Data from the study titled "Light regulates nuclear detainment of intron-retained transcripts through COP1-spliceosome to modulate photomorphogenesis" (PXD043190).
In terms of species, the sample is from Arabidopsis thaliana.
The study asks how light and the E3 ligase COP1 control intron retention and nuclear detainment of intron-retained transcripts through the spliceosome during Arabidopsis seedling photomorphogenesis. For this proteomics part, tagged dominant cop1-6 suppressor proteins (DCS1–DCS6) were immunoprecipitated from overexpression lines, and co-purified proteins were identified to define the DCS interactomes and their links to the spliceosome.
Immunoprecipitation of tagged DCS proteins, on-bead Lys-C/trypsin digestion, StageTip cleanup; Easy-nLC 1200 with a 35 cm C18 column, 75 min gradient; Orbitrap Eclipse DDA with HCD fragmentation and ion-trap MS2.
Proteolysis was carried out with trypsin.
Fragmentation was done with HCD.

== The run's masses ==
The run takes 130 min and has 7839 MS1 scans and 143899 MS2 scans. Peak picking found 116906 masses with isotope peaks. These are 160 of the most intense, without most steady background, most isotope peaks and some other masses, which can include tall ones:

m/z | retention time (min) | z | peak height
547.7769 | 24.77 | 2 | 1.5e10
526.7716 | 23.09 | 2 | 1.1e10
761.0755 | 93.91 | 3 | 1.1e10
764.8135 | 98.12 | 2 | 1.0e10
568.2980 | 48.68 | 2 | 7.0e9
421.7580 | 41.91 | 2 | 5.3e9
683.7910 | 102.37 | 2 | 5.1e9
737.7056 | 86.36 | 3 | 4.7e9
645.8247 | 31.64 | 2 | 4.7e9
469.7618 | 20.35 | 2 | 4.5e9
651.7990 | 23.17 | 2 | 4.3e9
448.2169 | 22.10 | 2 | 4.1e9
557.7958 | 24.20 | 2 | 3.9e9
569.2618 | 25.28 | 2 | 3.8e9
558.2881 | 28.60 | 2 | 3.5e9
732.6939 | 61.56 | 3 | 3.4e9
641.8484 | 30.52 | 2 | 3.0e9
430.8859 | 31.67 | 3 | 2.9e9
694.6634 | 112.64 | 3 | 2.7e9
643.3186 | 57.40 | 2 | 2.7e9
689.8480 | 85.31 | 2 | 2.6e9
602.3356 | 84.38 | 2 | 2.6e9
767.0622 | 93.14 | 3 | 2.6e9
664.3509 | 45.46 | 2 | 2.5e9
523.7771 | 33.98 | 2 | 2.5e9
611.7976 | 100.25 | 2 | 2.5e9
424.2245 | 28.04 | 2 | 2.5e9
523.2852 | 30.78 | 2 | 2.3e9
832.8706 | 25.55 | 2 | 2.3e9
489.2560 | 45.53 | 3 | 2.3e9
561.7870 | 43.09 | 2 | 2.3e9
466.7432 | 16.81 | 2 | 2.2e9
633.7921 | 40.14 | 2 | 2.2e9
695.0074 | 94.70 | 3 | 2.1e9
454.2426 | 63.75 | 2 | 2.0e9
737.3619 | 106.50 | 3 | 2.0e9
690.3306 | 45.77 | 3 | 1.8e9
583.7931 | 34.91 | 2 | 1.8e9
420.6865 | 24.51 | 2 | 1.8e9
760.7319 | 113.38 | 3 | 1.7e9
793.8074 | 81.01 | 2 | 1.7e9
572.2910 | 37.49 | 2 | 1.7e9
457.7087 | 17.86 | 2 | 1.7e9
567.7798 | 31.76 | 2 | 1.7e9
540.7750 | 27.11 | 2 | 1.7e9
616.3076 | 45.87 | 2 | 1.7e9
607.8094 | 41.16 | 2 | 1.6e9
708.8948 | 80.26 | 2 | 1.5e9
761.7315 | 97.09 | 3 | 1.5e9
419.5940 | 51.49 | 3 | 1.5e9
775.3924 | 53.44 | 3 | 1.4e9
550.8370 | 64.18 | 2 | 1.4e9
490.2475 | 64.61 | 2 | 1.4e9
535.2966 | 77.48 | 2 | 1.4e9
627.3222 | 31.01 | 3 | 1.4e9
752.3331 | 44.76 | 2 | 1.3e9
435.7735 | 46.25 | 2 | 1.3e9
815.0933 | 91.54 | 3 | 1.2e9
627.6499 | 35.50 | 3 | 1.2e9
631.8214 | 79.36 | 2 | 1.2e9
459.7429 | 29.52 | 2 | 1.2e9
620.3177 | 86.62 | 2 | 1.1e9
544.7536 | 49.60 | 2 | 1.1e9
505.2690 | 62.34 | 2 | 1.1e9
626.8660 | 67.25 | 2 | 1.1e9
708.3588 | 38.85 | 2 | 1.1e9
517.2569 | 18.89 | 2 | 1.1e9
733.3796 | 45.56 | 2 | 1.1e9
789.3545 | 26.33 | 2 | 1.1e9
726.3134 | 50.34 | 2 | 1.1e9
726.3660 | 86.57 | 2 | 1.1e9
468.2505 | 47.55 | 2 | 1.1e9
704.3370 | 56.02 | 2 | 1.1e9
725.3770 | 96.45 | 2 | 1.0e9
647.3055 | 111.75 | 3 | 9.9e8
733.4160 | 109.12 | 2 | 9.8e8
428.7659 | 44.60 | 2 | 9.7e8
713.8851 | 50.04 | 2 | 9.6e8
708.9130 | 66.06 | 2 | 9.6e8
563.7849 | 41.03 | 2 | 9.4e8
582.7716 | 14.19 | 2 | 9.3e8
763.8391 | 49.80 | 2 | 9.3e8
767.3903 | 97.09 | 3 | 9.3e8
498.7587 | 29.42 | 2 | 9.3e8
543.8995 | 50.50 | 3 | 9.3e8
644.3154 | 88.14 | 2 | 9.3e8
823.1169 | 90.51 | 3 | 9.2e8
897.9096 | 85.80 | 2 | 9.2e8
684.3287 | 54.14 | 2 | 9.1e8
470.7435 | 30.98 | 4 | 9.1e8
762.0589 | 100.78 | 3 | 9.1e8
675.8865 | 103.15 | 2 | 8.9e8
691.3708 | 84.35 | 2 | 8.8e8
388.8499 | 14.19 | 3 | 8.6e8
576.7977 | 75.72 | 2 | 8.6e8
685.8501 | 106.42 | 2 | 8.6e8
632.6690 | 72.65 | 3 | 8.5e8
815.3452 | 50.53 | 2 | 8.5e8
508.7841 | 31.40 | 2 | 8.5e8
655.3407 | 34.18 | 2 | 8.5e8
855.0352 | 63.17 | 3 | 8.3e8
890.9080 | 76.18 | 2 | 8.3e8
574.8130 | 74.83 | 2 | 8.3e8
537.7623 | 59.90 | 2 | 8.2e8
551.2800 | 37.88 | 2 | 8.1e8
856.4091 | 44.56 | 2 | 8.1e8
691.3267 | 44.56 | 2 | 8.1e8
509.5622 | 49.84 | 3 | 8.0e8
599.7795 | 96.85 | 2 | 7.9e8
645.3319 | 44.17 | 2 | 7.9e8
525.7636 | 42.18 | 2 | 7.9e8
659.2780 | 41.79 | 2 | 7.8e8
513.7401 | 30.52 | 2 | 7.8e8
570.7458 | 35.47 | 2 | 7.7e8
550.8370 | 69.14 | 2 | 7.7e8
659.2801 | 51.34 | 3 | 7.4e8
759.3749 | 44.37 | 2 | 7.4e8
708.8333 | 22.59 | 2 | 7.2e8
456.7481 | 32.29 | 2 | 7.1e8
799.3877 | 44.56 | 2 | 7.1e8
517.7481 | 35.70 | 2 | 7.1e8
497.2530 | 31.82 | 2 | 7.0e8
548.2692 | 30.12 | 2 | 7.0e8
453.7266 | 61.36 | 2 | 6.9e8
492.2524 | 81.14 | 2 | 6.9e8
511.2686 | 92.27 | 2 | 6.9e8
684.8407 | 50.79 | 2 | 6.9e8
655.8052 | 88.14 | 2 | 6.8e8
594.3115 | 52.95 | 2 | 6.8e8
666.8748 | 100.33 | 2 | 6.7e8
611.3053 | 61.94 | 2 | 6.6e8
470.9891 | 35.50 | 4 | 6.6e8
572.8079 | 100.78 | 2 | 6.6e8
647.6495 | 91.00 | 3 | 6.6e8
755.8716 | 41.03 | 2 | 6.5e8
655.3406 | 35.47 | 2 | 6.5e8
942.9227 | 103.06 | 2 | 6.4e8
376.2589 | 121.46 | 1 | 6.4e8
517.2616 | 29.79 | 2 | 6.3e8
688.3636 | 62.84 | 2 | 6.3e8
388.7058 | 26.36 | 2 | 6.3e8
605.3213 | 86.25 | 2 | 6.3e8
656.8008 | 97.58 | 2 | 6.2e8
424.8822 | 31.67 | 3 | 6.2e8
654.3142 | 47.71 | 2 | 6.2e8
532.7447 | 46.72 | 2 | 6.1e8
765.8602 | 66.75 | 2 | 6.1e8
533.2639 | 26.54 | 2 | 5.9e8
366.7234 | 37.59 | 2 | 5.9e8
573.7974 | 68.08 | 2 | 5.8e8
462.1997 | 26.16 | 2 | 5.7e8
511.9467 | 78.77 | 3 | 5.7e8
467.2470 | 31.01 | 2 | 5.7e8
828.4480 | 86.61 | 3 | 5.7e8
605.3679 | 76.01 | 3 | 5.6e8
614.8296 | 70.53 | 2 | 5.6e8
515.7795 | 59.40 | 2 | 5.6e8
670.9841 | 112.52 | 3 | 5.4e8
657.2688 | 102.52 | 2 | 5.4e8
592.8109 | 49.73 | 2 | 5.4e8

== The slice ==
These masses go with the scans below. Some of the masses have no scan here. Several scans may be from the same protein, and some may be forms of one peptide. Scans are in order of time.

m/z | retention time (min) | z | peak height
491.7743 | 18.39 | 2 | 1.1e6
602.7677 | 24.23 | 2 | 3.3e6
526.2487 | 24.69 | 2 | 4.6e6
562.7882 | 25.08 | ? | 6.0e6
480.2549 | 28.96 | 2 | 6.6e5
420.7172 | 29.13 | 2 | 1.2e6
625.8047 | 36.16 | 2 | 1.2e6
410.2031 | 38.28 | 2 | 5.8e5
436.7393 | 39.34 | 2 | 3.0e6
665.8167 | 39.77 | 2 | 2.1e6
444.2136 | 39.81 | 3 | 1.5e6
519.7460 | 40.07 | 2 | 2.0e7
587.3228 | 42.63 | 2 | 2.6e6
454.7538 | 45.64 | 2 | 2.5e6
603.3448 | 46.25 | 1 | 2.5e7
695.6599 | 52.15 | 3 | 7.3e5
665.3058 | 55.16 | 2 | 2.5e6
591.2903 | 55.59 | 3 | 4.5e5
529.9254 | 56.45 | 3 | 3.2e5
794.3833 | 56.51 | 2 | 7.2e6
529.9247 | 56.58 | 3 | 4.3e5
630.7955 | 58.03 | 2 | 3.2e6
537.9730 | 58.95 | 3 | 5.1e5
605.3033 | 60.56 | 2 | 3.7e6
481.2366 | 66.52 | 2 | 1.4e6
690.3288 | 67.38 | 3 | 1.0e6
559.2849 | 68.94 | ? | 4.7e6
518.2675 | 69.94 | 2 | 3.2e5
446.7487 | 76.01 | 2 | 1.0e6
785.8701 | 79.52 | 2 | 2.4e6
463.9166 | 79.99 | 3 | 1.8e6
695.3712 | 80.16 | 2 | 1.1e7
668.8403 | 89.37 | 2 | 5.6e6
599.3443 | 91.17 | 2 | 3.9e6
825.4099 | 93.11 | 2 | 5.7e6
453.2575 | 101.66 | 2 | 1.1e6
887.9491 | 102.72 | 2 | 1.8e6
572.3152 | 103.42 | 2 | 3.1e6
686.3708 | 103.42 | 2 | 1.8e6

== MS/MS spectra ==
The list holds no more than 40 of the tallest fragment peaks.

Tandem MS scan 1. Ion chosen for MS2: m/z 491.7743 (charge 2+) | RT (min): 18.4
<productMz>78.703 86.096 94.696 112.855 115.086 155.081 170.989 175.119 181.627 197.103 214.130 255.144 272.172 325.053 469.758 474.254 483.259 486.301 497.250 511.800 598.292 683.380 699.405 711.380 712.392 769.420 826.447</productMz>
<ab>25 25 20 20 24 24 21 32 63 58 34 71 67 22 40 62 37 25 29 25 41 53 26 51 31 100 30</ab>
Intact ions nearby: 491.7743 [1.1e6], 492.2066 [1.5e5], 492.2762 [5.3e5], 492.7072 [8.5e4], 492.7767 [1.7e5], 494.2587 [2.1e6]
Candidate sequences:
1. GRGPETIPR: 0.99
Protein: Proton pump-interactor 1 (PPI1, O23144)
Matched peaks: 175.119 y1; 272.172 y2; 486.301 y4; 712.392 y6; 769.420 y7; 214.130 b2; 497.250 b5; 598.292 b6; 711.380 b7; 255.144 y2-NH3; 197.103 b2-NH3; 683.380 a7; 483.259 precursor-NH3(2+); 155.081 internal GP; 86.096 imm(L/I)

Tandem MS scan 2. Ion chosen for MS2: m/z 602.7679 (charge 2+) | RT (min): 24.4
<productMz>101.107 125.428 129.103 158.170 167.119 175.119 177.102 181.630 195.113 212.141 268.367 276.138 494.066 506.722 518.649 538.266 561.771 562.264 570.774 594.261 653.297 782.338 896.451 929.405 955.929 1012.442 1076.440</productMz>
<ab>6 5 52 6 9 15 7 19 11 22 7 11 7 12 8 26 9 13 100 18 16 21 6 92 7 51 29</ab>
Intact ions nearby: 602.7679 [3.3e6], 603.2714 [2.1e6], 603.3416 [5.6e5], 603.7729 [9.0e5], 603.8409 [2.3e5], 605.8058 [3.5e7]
Candidate sequences:
1. KM(+15.99)FEDAYER: 0.99
Protein: Small ribosomal subunit protein bS1c (RPS1, Q93VC7)
Matched peaks: 175.119 y1; 538.266 y4; 653.297 y5; 782.338 y6; 929.405 y7; 1076.440 y8; 276.138 b2; 1012.442 y8-CH4SO; 212.141 b2-CH4SO; 101.107 a1; 570.774 precursor-CH4SO(2+); 594.261 precursor-NH3(2+)

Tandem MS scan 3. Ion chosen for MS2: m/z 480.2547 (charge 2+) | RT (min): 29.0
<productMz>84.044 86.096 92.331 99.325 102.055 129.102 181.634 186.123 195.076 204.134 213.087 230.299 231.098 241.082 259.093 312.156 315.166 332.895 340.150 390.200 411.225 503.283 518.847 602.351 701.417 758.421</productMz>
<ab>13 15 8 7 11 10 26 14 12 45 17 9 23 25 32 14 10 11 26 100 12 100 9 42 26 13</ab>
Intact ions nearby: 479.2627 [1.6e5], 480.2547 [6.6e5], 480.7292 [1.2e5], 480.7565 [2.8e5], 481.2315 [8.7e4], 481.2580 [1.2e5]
Candidate sequences:
1. EEVVIGEGK: 0.99
Protein: Regulator of nonsense transcripts UPF3 (UPF3, Q9FVW4)
Matched peaks: 204.134 y2; 390.200 y4; 503.283 y5; 602.351 y6; 701.417 y7; 259.093 b2; 129.102 y1-H2O; 186.123 y2-H2O; 315.166 y3-H2O; 241.082 b2-H2O; 340.150 b3-H2O; 102.055 a1; 231.098 a2; 84.044 imm(E-H2O); 86.096 imm(L/I)

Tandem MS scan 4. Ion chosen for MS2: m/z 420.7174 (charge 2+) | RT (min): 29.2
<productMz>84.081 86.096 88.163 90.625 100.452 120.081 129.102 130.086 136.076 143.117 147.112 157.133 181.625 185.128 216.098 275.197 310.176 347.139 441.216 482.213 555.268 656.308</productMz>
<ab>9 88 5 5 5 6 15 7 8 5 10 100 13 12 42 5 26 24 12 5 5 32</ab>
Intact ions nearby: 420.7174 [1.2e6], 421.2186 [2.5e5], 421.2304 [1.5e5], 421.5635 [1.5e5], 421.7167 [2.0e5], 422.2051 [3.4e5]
Candidate sequences:
1. AITNMYK: 0.99
Protein: Long chain acyl-CoA synthetase 6, peroxisomal (LACS6, Q8LPS1)
Matched peaks: 147.112 y1; 310.176 y2; 441.216 y3; 656.308 y5; 185.128 b2; 129.102 y1-H2O; 130.086 y1-NH3; 157.133 a2; 216.098 internal TN; 347.139 internal TNM; 84.081 imm(K-NH3); 86.096 imm(L/I); 136.076 imm(Y)

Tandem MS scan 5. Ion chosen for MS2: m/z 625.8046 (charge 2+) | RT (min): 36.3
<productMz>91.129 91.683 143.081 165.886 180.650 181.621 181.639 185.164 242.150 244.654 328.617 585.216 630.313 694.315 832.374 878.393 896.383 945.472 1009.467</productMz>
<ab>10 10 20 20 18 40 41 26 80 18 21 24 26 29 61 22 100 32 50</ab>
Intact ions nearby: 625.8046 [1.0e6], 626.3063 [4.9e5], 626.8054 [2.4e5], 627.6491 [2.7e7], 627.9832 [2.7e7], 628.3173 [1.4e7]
Candidate sequences:
1. AAVLSDM(+15.99)DTVGR: 0.90
Protein: Long chain acyl-CoA synthetase 6, peroxisomal (LACS6, Q8LPS1)
Matched peaks: 694.315 y6; 896.383 y8; 1009.467 y9; 143.081 b2; 242.150 b3; 832.374 y8-CH4SO

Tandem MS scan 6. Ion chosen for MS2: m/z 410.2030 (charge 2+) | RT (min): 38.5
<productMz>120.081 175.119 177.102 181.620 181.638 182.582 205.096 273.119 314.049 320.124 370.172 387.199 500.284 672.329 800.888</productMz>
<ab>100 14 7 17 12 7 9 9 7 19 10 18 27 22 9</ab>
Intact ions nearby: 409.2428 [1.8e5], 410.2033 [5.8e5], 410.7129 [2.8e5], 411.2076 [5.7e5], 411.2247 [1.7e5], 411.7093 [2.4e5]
Candidate sequences:
1. FGDLPDR: 0.99
Protein: Histone-lysine N-methyltransferase SUVR5 (SUVR5, O64827)
Matched peaks: 175.119 y1; 387.199 y3; 500.284 y4; 672.329 y6; 205.096 b2; 320.124 b3; 273.119 y2-NH3; 370.172 y3-NH3; 177.102 a2; 120.081 imm(F)

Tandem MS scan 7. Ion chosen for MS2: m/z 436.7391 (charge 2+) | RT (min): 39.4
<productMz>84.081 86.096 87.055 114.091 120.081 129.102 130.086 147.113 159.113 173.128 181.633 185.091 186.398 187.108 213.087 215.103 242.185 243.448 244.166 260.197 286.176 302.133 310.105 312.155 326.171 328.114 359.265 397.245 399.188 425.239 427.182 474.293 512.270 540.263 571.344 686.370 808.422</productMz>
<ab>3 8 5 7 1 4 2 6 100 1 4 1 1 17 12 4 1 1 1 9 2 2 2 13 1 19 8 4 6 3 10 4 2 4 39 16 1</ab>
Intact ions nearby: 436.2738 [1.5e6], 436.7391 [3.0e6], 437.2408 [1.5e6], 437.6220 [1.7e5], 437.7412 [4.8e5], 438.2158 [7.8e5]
Candidate sequences:
1. SVDPDVLK: 0.99
Protein: Long chain acyl-CoA synthetase 6, peroxisomal (LACS6, Q8LPS1)
Matched peaks: 147.113 y1; 260.197 y2; 359.265 y3; 474.293 y4; 571.344 y5; 286.176 y5(2+); 686.370 y6; 187.108 b2; 302.133 b3; 399.188 b4; 129.102 y1-H2O; 130.086 y1-NH3; 242.185 y2-H2O; 159.113 a2; 185.091 internal DP-CO; 213.087 internal DP; 215.103 internal VD; 312.155 internal VDP; 328.114 internal DPD; 425.239 internal PDVL; 427.182 internal VDPD; 84.081 imm(K-NH3); 86.096 imm(L/I)

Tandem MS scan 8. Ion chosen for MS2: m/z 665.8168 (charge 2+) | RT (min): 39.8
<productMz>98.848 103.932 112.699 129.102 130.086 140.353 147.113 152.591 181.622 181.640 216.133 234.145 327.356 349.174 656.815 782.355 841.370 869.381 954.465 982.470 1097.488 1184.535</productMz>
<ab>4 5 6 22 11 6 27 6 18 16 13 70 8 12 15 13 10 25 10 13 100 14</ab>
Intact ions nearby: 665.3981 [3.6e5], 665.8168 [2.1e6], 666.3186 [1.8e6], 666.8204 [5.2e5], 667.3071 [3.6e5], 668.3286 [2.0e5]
Candidate sequences:
1. YARDEFSLDSK: 0.99
Protein: Ras-related protein RABA4a (RABA4A, Q9FJN8)
Matched peaks: 147.113 y1; 234.145 y2; 349.174 y3; 782.355 b6; 869.381 b7; 982.470 b8; 1097.488 b9; 1184.535 b10; 129.102 y1-H2O; 130.086 y1-NH3; 216.133 y2-H2O; 656.815 precursor-H2O(2+)

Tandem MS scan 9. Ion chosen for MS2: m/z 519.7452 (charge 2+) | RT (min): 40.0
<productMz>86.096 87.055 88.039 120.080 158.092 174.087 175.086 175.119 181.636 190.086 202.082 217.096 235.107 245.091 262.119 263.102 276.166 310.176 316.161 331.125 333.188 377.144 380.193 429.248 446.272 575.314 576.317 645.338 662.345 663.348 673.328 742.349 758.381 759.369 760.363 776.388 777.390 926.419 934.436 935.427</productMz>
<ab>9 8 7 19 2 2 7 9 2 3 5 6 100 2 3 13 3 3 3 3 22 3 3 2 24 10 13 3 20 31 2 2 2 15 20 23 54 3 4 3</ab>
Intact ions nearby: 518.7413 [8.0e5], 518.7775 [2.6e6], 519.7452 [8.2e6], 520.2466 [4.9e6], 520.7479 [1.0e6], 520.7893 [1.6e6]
Candidate sequences:
1. DFNSEIGTR: 0.99
Protein: Small ribosomal subunit protein bS1c (RPS1, Q93VC7)
Matched peaks: 175.119 y1; 276.166 y2; 333.188 y3; 446.272 y4; 575.314 y5; 662.345 y6; 776.388 y7; 263.102 b2; 377.144 b3; 158.092 y1-NH3; 316.161 y3-NH3; 429.248 y4-NH3; 758.381 y7-H2O; 759.369 y7-NH3; 245.091 b2-H2O; 88.039 a1; 235.107 a2; 174.087 internal NS-CO; 202.082 internal NS; 262.119 internal FN; 331.125 internal NSE; 86.096 imm(L/I); 87.055 imm(N); 120.080 imm(F)

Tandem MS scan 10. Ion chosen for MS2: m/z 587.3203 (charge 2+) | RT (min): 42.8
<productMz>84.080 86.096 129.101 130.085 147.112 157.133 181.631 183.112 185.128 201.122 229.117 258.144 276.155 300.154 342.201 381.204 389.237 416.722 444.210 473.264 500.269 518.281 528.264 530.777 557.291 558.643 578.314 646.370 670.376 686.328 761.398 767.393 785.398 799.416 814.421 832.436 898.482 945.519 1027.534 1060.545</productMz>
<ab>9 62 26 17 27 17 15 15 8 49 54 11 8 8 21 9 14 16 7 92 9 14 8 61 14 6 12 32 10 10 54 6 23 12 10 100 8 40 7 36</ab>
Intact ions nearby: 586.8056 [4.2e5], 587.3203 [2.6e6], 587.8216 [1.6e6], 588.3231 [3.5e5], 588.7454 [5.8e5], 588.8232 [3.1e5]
Candidate sequences:
1. LDLADKELEK: 0.99
Protein: Proton pump-interactor 1 (PPI1, O23144)
Matched peaks: 147.112 y1; 276.155 y2; 389.237 y3; 518.281 y4; 646.370 y5; 761.398 y6; 381.204 y6(2+); 832.436 y7; 416.722 y7(2+); 945.519 y8; 473.264 y8(2+); 1060.545 y9; 530.777 y9(2+); 229.117 b2; 342.201 b3; 528.264 b5; 785.398 b7; 898.482 b8; 1027.534 b9; 129.101 y1-H2O; 130.085 y1-NH3; 258.144 y2-H2O; 500.269 y4-H2O; 814.421 y7-H2O; 767.393 b7-H2O; 201.122 a2; 578.314 precursor-H2O(2+); 157.133 internal LA-CO; 185.128 internal LA; 300.154 internal DLA; 84.080 imm(K-NH3); 86.096 imm(L/I)

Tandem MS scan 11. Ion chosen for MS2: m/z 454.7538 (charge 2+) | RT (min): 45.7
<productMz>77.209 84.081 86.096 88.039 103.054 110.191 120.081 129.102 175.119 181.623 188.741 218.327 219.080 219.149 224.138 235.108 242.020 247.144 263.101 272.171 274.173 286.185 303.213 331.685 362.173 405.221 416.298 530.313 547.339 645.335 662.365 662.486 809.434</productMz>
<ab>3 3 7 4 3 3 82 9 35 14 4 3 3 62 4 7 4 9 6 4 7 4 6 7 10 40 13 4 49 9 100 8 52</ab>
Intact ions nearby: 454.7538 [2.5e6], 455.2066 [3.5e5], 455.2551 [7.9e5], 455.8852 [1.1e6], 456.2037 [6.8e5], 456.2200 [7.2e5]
Candidate sequences:
1. VFDMLKR: 0.99
Protein: Eukaryotic initiation factor 4A-1 (EIF4A1, P41376)
Matched peaks: 175.119 y1; 303.213 y2; 416.298 y3; 547.339 y4; 274.173 y4(2+); 662.365 y5; 331.685 y5(2+); 809.434 y6; 405.221 y6(2+); 247.144 b2; 362.173 b3; 286.185 y2-NH3; 530.313 y4-NH3; 645.335 y5-NH3; 219.149 a2; 235.108 internal FD-CO; 263.101 internal FD; 84.081 imm(K-NH3); 86.096 imm(L/I); 88.039 imm(D); 120.081 imm(F)

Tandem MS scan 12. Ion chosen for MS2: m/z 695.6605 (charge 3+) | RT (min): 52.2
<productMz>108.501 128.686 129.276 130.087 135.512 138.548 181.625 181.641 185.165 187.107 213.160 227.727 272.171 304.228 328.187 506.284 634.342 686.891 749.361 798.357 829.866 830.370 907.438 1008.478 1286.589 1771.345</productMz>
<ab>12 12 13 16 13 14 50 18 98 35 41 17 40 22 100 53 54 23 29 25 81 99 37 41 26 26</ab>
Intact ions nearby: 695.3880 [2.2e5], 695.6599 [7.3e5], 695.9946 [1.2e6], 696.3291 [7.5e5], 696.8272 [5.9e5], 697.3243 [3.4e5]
Candidate sequences:
1. LVDVPEM(+15.99)NYTSADQPHPR: 0.99
Protein: Long chain acyl-CoA synthetase 6, peroxisomal (LACS6, Q8LPS1)
Matched peaks: 272.171 y2; 506.284 y4; 634.342 y5; 749.361 y6; 907.438 y8; 1008.478 y9; 829.866 y14(2+); 213.160 b2; 328.187 b3; 185.165 a2; 830.370 y14(2+) iso1

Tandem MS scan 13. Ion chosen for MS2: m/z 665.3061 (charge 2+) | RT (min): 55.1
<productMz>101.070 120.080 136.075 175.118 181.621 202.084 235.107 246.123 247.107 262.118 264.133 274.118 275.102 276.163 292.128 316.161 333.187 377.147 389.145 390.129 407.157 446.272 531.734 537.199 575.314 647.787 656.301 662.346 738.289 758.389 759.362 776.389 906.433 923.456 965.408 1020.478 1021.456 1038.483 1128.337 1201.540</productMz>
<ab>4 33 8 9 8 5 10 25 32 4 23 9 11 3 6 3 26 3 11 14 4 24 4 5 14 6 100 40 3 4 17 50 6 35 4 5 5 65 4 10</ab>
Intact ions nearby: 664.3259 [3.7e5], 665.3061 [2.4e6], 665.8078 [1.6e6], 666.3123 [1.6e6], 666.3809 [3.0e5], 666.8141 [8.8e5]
Relative to scan 9, the neutral mass is about 291.12 Da heavier. Shared peaks include that scan's y1, y2, y3, y4, y5, y6 and y7.
Candidate sequences:
1. QYDFNSEIGTR: 0.99
Protein: Small ribosomal subunit protein bS1c (RPS1, Q93VC7)
Matched peaks: 175.118 y1; 276.163 y2; 333.187 y3; 446.272 y4; 575.314 y5; 662.346 y6; 776.389 y7; 923.456 y8; 1038.483 y9; 1201.540 y10; 292.128 b2; 407.157 b3; 316.161 y3-NH3; 759.362 y7-NH3; 906.433 y8-NH3; 1020.478 y9-H2O; 1021.456 y9-NH3; 274.118 b2-H2O; 275.102 b2-NH3; 389.145 b3-H2O; 390.129 b3-NH3; 537.199 b4-NH3; 101.070 a1; 264.133 a2; 656.301 precursor-H2O(2+); 262.118 internal FN; 377.147 internal DFN; 120.080 imm(F); 136.075 imm(Y)

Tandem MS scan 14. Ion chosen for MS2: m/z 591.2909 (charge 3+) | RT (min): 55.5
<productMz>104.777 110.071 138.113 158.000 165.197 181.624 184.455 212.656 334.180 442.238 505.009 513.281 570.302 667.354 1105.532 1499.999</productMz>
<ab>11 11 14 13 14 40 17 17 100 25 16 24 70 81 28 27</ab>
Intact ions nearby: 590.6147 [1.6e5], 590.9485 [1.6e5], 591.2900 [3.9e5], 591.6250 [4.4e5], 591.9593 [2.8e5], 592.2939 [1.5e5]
Candidate sequences: none found

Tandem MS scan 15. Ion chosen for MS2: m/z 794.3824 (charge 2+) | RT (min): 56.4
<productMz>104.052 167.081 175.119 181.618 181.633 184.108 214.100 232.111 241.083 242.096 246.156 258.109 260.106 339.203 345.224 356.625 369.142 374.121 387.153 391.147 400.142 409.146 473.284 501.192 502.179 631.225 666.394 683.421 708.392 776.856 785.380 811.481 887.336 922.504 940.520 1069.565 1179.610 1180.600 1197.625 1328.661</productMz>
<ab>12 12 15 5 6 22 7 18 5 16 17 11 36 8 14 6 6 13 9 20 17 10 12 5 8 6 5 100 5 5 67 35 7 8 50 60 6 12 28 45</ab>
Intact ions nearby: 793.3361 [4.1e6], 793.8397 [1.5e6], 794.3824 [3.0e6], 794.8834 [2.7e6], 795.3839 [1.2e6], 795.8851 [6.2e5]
Candidate sequences:
1. QMMQEEQPLQVAR: 0.99
Protein: 26S proteasome regulatory subunit 7 homolog A (RPT1A, Q9SSB5)
Matched peaks: 175.119 y1; 246.156 y2; 345.224 y3; 473.284 y4; 683.421 y6; 811.481 y7; 940.520 y8; 1069.565 y9; 1197.625 y10; 1328.661 y11; 260.106 b2; 391.147 b3; 666.394 y6-NH3; 922.504 y8-H2O; 1179.610 y10-H2O; 1180.600 y10-NH3; 242.096 b2-H2O; 374.121 b3-NH3; 501.192 b4-H2O; 502.179 b4-NH3; 631.225 b5-NH3; 887.336 b7-H2O; 232.111 a2; 785.380 precursor-H2O(2+); 258.109 internal QE; 339.203 internal QPL; 369.142 internal QEE-H2O; 387.153 internal QEE; 104.052 imm(M)

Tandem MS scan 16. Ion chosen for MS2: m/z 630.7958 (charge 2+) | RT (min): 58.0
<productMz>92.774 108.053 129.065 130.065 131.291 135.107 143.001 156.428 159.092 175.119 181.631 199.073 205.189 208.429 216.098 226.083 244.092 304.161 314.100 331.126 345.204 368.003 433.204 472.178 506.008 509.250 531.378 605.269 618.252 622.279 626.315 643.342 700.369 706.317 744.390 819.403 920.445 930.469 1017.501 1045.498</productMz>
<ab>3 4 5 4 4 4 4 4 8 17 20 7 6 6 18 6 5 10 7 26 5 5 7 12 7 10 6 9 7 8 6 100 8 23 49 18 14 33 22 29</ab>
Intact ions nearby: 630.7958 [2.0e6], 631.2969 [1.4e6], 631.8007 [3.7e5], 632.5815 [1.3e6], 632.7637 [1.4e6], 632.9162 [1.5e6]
Candidate sequences:
1. TNDWTPLEER: 0.99
Protein: Molybdate-anion transporter (At4g27720.1, I1VCA8)
Matched peaks: 175.119 y1; 304.161 y2; 433.204 y3; 643.342 y5; 744.390 y6; 930.469 y7; 1045.498 y8; 216.098 b2; 331.126 b3; 618.252 b5; 626.315 y5-NH3; 199.073 b2-NH3; 314.100 b3-NH3; 622.279 precursor-NH3(2+); 159.092 imm(W)

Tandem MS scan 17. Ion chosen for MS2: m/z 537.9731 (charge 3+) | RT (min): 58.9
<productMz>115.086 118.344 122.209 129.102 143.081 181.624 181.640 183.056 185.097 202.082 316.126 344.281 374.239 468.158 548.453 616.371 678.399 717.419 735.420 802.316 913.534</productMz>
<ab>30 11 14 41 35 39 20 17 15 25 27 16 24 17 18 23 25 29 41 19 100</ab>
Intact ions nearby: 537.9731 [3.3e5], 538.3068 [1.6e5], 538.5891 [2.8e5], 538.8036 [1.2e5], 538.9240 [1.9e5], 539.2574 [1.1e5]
Candidate sequences:
1. AANSNLKPVTLELGGK: 0.90
Protein: Aldehyde dehydrogenase family 2 member B4, mitochondrial (ALDH2B4, Q9SU63)
Matched peaks: 374.239 y4; 616.371 y6; 717.419 y7; 913.534 y9; 678.399 y13(2+); 735.420 y14(2+); 143.081 b2; 129.102 y1-H2O; 115.086 a2; 202.082 internal NS; 316.126 internal NSN

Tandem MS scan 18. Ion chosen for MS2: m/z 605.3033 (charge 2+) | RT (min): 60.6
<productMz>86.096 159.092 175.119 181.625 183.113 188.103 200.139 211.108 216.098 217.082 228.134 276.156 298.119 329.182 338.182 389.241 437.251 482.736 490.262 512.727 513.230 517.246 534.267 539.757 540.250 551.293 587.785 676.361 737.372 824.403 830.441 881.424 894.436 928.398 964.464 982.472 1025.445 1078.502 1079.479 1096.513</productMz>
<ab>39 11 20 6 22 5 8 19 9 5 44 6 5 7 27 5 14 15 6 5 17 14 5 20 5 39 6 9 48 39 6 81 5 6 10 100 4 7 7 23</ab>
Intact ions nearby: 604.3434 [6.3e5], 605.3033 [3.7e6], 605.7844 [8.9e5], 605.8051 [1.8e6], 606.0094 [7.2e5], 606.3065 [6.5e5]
Candidate sequences:
1. LNTGSWNVYR: 0.99
Protein: Long chain acyl-CoA synthetase 6, peroxisomal (LACS6, Q8LPS1)
Matched peaks: 175.119 y1; 338.182 y2; 437.251 y3; 551.293 y4; 737.372 y5; 824.403 y6; 881.424 y7; 982.472 y8; 1096.513 y9; 228.134 b2; 329.182 b3; 534.267 y4-NH3; 964.464 y8-H2O; 482.736 y8-H2O(2+); 1078.502 y9-H2O; 1079.479 y9-NH3; 539.757 y9-H2O(2+); 540.250 y9-NH3(2+); 211.108 b2-NH3; 200.139 a2; 188.103 internal NT-CO; 216.098 internal NT; 86.096 imm(L/I); 159.092 imm(W)

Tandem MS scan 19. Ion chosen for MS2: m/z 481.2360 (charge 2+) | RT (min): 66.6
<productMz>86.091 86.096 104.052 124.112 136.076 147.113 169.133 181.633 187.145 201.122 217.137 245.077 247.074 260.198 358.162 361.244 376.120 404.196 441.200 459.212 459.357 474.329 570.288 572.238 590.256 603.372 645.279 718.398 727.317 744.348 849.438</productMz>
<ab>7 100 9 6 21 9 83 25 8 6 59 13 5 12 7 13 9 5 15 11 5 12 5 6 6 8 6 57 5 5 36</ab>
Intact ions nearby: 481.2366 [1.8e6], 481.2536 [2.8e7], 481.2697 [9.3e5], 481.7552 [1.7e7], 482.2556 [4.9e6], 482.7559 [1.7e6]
Candidate sequences: unknown

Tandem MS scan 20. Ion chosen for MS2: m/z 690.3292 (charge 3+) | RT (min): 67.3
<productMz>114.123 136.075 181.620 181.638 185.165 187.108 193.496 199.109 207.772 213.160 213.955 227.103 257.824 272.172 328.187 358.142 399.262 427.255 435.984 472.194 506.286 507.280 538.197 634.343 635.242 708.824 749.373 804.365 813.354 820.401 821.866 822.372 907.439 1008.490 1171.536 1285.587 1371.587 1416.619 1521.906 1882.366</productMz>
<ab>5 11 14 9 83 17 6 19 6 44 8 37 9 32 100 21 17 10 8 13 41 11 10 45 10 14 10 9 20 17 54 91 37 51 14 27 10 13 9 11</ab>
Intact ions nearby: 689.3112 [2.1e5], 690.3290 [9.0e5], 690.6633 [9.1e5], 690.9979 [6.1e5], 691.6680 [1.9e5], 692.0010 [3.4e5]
Relative to scan 12, the neutral mass is about 15.99 Da lighter. The peaks in common include that scan's b2, b3, y2, y4, y5, y6, y8 and y9. Shifted by that mass, divided by the ion's charge: scan 12's y14(2+) to 821.866.
Candidate sequences:
1. LVDVPEMNYTSADQPHPR: 0.99
Protein: Long chain acyl-CoA synthetase 6, peroxisomal (LACS6, Q8LPS1)
Matched peaks: 272.172 y2; 506.286 y4; 634.343 y5; 749.373 y6; 820.401 y7; 907.439 y8; 1008.490 y9; 1171.536 y10; 1285.587 y11; 1416.619 y12; 708.824 y12(2+); 821.866 y14(2+); 213.160 b2; 328.187 b3; 427.255 b4; 813.354 y14-NH3(2+); 185.165 a2; 399.262 a4; 199.109 internal PE-CO; 227.103 internal PE; 358.142 internal PEM; 538.197 internal EMNY; 136.075 imm(Y); 822.372 y14(2+) iso1

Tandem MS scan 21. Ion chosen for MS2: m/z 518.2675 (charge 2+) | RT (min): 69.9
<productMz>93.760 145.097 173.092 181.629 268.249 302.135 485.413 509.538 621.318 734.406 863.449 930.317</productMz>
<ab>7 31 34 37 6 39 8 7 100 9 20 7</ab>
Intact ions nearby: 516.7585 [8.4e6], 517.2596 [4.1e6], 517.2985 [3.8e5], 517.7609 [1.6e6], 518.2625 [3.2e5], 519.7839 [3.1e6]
Candidate sequences:
1. TAEIPMFAR: 0.80
Protein: Aldehyde dehydrogenase family 2 member B4, mitochondrial (ALDH2B4, Q9SU63), if the peptide is right
Matched peaks: 621.318 y5; 734.406 y6; 863.449 y7; 173.092 b2; 302.135 b3; 145.097 a2

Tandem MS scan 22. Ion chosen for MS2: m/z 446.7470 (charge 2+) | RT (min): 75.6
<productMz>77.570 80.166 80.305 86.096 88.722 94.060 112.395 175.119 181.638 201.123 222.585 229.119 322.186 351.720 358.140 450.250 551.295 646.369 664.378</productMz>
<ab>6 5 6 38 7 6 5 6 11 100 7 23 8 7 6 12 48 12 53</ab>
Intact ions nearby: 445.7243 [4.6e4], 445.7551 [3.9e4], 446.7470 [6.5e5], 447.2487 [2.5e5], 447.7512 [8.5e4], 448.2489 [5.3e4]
Candidate sequences:
1. DLLTQFR: 0.90
Protein: Molybdate-anion transporter (At4g27720.1, I1VCA8)
Matched peaks: 175.119 y1; 322.186 y2; 450.250 y3; 551.295 y4; 664.378 y5; 229.119 b2; 646.369 y5-H2O; 201.123 a2; 86.096 imm(L/I)

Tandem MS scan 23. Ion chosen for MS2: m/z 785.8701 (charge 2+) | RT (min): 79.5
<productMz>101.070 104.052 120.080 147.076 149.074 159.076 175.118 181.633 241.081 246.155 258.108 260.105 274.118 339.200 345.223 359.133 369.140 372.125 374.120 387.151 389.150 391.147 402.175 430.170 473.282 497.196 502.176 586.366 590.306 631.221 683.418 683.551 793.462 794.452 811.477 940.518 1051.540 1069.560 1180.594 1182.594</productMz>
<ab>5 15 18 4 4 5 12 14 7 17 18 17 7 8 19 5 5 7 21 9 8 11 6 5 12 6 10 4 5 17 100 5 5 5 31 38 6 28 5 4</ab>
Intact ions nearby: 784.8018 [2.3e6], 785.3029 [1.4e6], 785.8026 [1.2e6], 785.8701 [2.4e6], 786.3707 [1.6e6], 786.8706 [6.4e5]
Relative to scan 15, the neutral mass is about 17.02 Da lighter. The peaks in common include that scan's y1, y2, y3, y4, y6, y7, y8 and y9. Moved by the same mass: that scan's b3 to 374.120.
Candidate sequences:
1. (-17.03)-QMMQEEQPLQVAR: 0.99
Protein: 26S proteasome regulatory subunit 7 homolog A (RPT1A, Q9SSB5)
Matched peaks: 175.118 y1; 246.155 y2; 345.223 y3; 473.282 y4; 586.366 y5; 683.418 y6; 811.477 y7; 940.518 y8; 1069.560 y9; 374.120 b3; 502.176 b4; 631.221 b5; 794.452 y7-NH3; 1180.594 y10-NH3; 590.306 y10-H2O(2+); 258.108 internal QE; 260.105 internal MQ; 339.200 internal QPL; 369.140 internal QEE-H2O; 387.151 internal QEE; 389.150 internal MQE; 391.147 internal MMQ; 101.070 imm(Q); 104.052 imm(M)

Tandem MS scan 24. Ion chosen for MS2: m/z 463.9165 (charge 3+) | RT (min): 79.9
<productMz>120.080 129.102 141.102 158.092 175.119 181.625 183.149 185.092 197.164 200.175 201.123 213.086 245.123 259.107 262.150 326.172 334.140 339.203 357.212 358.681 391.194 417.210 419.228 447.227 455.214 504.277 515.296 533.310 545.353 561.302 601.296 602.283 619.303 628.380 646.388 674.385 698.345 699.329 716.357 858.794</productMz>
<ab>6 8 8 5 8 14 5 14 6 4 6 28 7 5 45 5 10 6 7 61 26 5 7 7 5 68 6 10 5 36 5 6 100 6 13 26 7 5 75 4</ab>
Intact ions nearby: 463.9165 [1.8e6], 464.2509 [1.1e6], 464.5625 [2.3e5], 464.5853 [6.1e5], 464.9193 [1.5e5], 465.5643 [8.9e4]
Candidate sequences:
1. KVEFGLPDLESR: 0.99
Protein: 26S proteasome regulatory subunit 7 homolog A (RPT1A, Q9SSB5)
Matched peaks: 175.119 y1; 262.150 y2; 391.194 y3; 619.303 y5; 716.357 y6; 358.681 y6(2+); 357.212 b3; 504.277 b4; 561.302 b5; 674.385 b6; 158.092 y1-NH3; 245.123 y2-NH3; 601.296 y5-H2O; 698.345 y6-H2O; 699.329 y6-NH3; 339.203 b3-H2O; 200.175 a2; 533.310 a5; 646.388 a6; 185.092 internal PD-CO; 213.086 internal PD; 326.172 internal LPD; 334.140 internal EFG; 455.214 internal PDLE; 120.080 imm(F)

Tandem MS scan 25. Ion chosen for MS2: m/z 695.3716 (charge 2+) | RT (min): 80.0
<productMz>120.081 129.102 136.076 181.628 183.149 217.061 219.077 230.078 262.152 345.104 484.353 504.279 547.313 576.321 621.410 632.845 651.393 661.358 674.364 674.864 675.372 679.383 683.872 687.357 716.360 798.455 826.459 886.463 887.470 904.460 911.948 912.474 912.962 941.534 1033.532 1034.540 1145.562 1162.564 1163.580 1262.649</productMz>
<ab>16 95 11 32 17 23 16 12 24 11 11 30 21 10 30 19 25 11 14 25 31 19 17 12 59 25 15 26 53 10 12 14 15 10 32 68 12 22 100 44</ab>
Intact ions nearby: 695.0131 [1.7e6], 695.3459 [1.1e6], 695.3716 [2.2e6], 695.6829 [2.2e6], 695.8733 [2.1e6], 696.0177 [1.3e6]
The same neutral mass as scan 24, in a different charge state and at about the same time. The peaks in common include that scan's b4, y2 and y6.
Candidate sequences:
1. KVEFGLPDLESR: 0.99
Protein: 26S proteasome regulatory subunit 7 homolog A (RPT1A, Q9SSB5)
Matched peaks: 262.152 y2; 716.360 y6; 1033.532 y9; 1162.564 y10; 504.279 b4; 886.463 b8; 1145.562 y10-NH3; 120.081 imm(F)

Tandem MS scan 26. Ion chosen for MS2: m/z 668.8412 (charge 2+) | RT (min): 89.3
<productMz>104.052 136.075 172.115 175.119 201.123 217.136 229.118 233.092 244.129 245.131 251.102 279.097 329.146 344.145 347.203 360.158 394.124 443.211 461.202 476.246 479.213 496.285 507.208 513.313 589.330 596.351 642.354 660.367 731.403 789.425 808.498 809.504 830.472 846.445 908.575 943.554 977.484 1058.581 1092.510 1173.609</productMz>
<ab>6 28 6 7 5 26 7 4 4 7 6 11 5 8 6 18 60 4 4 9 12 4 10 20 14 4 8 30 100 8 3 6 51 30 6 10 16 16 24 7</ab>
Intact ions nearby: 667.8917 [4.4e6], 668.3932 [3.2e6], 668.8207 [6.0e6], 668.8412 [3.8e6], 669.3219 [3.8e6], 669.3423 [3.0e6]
Candidate sequences:
1. YDDLVAAIETAR: 0.99
Protein: Thioredoxin F1, chloroplastic (At3g02730, Q9XFH8)
Matched peaks: 175.119 y1; 347.203 y3; 476.246 y4; 589.330 y5; 660.367 y6; 731.403 y7; 830.472 y8; 943.554 y9; 1058.581 y10; 1173.609 y11; 279.097 b2; 394.124 b3; 507.208 b4; 642.354 y6-H2O; 251.102 a2; 479.213 a4; 201.123 internal DL-CO; 229.118 internal DL; 344.145 internal DDL; 443.211 internal DDLV; 136.075 imm(Y)

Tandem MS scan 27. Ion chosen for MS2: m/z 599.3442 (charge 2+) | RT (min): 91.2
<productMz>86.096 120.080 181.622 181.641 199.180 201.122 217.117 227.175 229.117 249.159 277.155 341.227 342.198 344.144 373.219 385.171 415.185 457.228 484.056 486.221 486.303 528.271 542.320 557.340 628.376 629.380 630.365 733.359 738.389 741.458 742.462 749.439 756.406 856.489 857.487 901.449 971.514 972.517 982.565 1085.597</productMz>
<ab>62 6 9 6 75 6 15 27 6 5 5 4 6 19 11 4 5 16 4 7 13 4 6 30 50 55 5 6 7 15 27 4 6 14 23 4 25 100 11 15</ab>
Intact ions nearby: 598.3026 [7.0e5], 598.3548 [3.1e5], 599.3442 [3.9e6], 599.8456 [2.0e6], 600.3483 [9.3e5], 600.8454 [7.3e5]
Candidate sequences:
1. LLDDLAALRPT: 0.99
Protein: Long chain acyl-CoA synthetase 6, peroxisomal (LACS6, Q8LPS1)
Matched peaks: 217.117 y2; 373.219 y3; 486.303 y4; 557.340 y5; 628.376 y6; 741.458 y7; 856.489 y8; 971.514 y9; 227.175 b2; 342.198 b3; 457.228 b4; 199.180 a2; 201.122 internal LD-CO; 229.117 internal LD; 341.227 internal ALR; 344.144 internal LDD; 86.096 imm(L/I)

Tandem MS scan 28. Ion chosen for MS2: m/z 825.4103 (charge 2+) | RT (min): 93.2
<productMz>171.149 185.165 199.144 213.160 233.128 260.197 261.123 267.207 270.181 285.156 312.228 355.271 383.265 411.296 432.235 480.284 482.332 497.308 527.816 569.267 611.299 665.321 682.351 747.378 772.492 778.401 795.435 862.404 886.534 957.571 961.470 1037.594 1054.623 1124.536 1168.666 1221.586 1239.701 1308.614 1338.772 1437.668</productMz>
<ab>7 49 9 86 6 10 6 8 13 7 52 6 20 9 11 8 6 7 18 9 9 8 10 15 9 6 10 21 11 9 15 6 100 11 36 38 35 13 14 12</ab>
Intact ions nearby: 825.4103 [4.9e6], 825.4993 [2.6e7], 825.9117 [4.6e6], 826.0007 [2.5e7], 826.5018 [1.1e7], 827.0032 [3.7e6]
Candidate sequences:
1. LVESPYVDSIDWAR: 0.99
Protein: 6-phosphogluconolactonase 3, chloroplastic (PGL3, Q84WW2)
Matched peaks: 432.235 y3; 747.378 y6; 862.404 y7; 961.470 y8; 1124.536 y9; 1221.586 y10; 611.299 y10(2+); 1308.614 y11; 1437.668 y12; 213.160 b2; 185.165 a2
Another precursor seems to contribute: VLVVANPANTNALILK, 2+, precursor 825.50. Ions: 260.197 y2; 312.228 b3; 411.296 b4; 482.332 b5; 772.492 y7; 886.534 y8; 957.571 y9; 1054.623 y10; 1168.666 y11; 1239.701 y12; 1338.772 y13

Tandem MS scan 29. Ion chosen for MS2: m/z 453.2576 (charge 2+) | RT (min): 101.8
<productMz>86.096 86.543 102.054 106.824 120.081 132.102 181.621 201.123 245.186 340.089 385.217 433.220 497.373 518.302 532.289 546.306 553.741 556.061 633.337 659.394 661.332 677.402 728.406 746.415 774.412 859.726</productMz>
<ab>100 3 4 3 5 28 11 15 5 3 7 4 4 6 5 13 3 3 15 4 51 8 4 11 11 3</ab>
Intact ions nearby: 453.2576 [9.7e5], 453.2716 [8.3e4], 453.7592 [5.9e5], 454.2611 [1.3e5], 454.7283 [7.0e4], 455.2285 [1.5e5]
Candidate sequences:
1. DIRFELL: 0.98
Protein: 26S proteasome regulatory subunit 7 homolog A (RPT1A, Q9SSB5) (or a close relative)
Matched peaks: 132.102 y1; 245.186 y2; 677.402 y5; 385.217 b3; 532.289 b4; 661.332 b5; 774.412 b6; 659.394 y5-H2O; 201.123 a2; 633.337 a5; 746.415 a6; 433.220 internal RFE; 546.306 internal IRFE; 86.096 imm(L/I); 102.054 imm(E); 120.081 imm(F)

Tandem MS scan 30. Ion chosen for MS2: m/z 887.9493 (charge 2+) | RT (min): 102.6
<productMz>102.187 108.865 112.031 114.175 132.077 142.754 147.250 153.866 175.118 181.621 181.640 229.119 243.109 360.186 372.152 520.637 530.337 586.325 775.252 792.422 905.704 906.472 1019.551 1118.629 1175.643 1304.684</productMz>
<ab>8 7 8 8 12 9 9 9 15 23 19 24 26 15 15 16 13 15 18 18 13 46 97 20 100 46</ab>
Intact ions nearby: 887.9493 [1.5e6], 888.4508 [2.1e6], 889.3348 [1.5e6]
Candidate sequences:
1. VENQEGVLNFDEILR: 0.50
2. VENQEGVINFDEILR: 0.50
The I/L forms fit the peaks equally well.
Protein: Pyruvate kinase (At5g63680, Q0WN17)
Matched peaks for the first candidate: 175.118 y1; 530.337 y4; 792.422 y6; 906.472 y7; 1019.551 y8; 1118.629 y9; 1175.643 y10; 1304.684 y11; 229.119 b2; 243.109 internal NQ; 372.152 internal ENQ

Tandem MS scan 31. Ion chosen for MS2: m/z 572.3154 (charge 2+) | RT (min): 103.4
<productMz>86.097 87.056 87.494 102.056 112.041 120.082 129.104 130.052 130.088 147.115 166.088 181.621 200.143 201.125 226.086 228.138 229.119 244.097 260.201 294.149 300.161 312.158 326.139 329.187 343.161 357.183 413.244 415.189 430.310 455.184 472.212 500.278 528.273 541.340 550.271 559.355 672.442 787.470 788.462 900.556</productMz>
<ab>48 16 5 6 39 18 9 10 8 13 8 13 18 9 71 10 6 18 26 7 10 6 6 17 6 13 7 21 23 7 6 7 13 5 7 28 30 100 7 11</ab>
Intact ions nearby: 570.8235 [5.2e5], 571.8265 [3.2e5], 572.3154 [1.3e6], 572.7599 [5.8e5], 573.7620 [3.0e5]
Candidate sequences:
1. (+42.01)-SNIDIEGILK: 0.99
Protein: Pyruvate kinase (At5g63680, Q0WN17)
Matched peaks: 147.115 y1; 260.201 y2; 430.310 y4; 559.355 y5; 672.442 y6; 787.470 y7; 900.556 y8; 130.052 b1; 244.097 b2; 357.183 b3; 472.212 b4; 129.104 y1-H2O; 130.088 y1-NH3; 541.340 y5-H2O; 226.086 b2-H2O; 455.184 b4-NH3; 102.056 a1; 329.187 a3; 200.143 internal NI-CO; 228.138 internal NI; 300.161 internal IEG; 413.244 internal IEGI; 415.189 internal DIEG; 86.097 imm(L/I); 87.056 imm(N)

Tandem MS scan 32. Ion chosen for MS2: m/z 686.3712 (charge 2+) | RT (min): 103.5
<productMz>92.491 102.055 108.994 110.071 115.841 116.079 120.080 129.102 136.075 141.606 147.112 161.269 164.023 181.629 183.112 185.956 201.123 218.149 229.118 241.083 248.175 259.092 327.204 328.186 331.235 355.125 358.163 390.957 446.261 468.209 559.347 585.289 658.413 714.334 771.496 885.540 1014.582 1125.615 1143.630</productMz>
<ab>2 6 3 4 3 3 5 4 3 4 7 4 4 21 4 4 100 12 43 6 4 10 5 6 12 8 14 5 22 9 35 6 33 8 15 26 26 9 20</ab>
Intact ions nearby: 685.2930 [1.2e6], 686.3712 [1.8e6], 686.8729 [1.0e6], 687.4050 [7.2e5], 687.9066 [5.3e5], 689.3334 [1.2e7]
Candidate sequences:
1. DLEENLVIDLAK: 0.99
Protein: 6-phosphogluconolactonase 3, chloroplastic (PGL3, Q84WW2)
Matched peaks: 147.112 y1; 218.149 y2; 331.235 y3; 446.261 y4; 559.347 y5; 658.413 y6; 771.496 y7; 885.540 y8; 1014.582 y9; 1143.630 y10; 229.118 b2; 358.163 b3; 714.334 b6; 129.102 y1-H2O; 1125.615 y10-H2O; 201.123 a2; 241.083 internal EE-H2O; 259.092 internal EE; 327.204 internal NLV; 328.186 internal VID; 102.055 imm(E)

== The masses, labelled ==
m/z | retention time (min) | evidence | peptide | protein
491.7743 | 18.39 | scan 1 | GRGPETIPR | PPI1
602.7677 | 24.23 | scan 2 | KM(+15.99)FEDAYER | RPS1
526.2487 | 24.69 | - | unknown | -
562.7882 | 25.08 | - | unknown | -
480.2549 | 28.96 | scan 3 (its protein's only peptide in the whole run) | EEVVIGEGK | UPF3 (rests on one peptide)
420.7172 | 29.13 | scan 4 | AITNMYK | LACS6
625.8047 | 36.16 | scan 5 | AAVLSDM(+15.99)DTVGR | LACS6
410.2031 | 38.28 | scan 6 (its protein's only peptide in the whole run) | FGDLPDR | SUVR5 (rests on one peptide)
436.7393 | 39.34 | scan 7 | SVDPDVLK | LACS6
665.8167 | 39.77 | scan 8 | YARDEFSLDSK | RABA4A
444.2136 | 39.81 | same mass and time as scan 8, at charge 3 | YARDEFSLDSK | RABA4A
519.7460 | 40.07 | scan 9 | DFNSEIGTR | RPS1
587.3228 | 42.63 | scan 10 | LDLADKELEK | PPI1
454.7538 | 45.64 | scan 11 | VFDMLKR | EIF4A1
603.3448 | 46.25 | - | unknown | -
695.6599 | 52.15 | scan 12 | LVDVPEM(+15.99)NYTSADQPHPR | LACS6
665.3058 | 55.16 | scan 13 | QYDFNSEIGTR | RPS1
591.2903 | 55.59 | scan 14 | unknown | -
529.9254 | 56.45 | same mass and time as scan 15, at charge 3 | QMMQEEQPLQVAR | RPT1A
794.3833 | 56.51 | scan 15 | QMMQEEQPLQVAR | RPT1A
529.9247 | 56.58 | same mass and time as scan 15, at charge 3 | QMMQEEQPLQVAR | RPT1A
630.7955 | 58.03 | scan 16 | TNDWTPLEER | Molybdate-anion transporter (I1VCA8)
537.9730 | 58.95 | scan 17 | AANSNLKPVTLELGGK | ALDH2B4
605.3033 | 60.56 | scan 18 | LNTGSWNVYR | LACS6
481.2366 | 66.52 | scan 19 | unknown | -
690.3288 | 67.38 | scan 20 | LVDVPEMNYTSADQPHPR | LACS6
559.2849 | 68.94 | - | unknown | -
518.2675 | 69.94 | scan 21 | TAEIPMFAR (uncertain) | ALDH2B4, if the peptide is right
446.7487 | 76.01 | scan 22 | DLLTQFR | Molybdate-anion transporter (I1VCA8)
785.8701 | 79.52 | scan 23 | (-17.03)-QMMQEEQPLQVAR | RPT1A
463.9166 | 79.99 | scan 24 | KVEFGLPDLESR | RPT1A
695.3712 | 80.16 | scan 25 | KVEFGLPDLESR | RPT1A
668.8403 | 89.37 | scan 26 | YDDLVAAIETAR | At3g02730
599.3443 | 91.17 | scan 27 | LLDDLAALRPT | LACS6
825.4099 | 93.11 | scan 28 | LVESPYVDSIDWAR | PGL3
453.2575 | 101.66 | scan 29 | DIRFELL | RPT1A (or a close relative)
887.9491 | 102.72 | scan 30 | VENQEGVLNFDEILR (I or L uncertain) | Pyruvate kinase (Q0WN17)
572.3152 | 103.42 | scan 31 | (+42.01)-SNIDIEGILK | Pyruvate kinase (Q0WN17)
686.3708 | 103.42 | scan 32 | DLEENLVIDLAK | PGL3

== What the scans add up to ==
- Scans 1 and 10: 2 peptides of Proton pump-interactor 1 (PPI1, O23144). These scans cover residues 96-105 and 570-578 of its 612 residues.
- Scans 2, 9 and 13: 3 peptides of Small ribosomal subunit protein bS1c (RPS1, Q93VC7). These scans cover residues 61-69 and 91-101 of its 416 residues.
- Scans 4, 5, 7, 12, 18, 20 and 27: 6 peptides of Long chain acyl-CoA synthetase 6, peroxisomal (LACS6, Q8LPS1). These scans cover residues 56-65, 340-350, 481-498, 595-602, 626-637 and 682-688 of its 701 residues.
- Scans 15, 23, 24, 25 and 29: 3 peptides of 26S proteasome regulatory subunit 7 homolog A (RPT1A, Q9SSB5). These scans cover residues 78-90, 333-344 and 360-366 of its 426 residues. 1 of the peptides could also come from a close relative.
- Scans 16 and 22: 2 peptides of Molybdate-anion transporter (At4g27720.1, I1VCA8). These scans cover residues 231-237 and 442-451 of its 460 residues.
- Scans 28 and 32: 2 peptides of 6-phosphogluconolactonase 3, chloroplastic (PGL3, Q84WW2). These scans cover residues 87-98 and 130-143 of its 325 residues.
- Scans 30 and 31: 2 peptides of Pyruvate kinase (At5g63680, Q0WN17). These scans cover residues 2-11 and 241-255 of its 510 residues.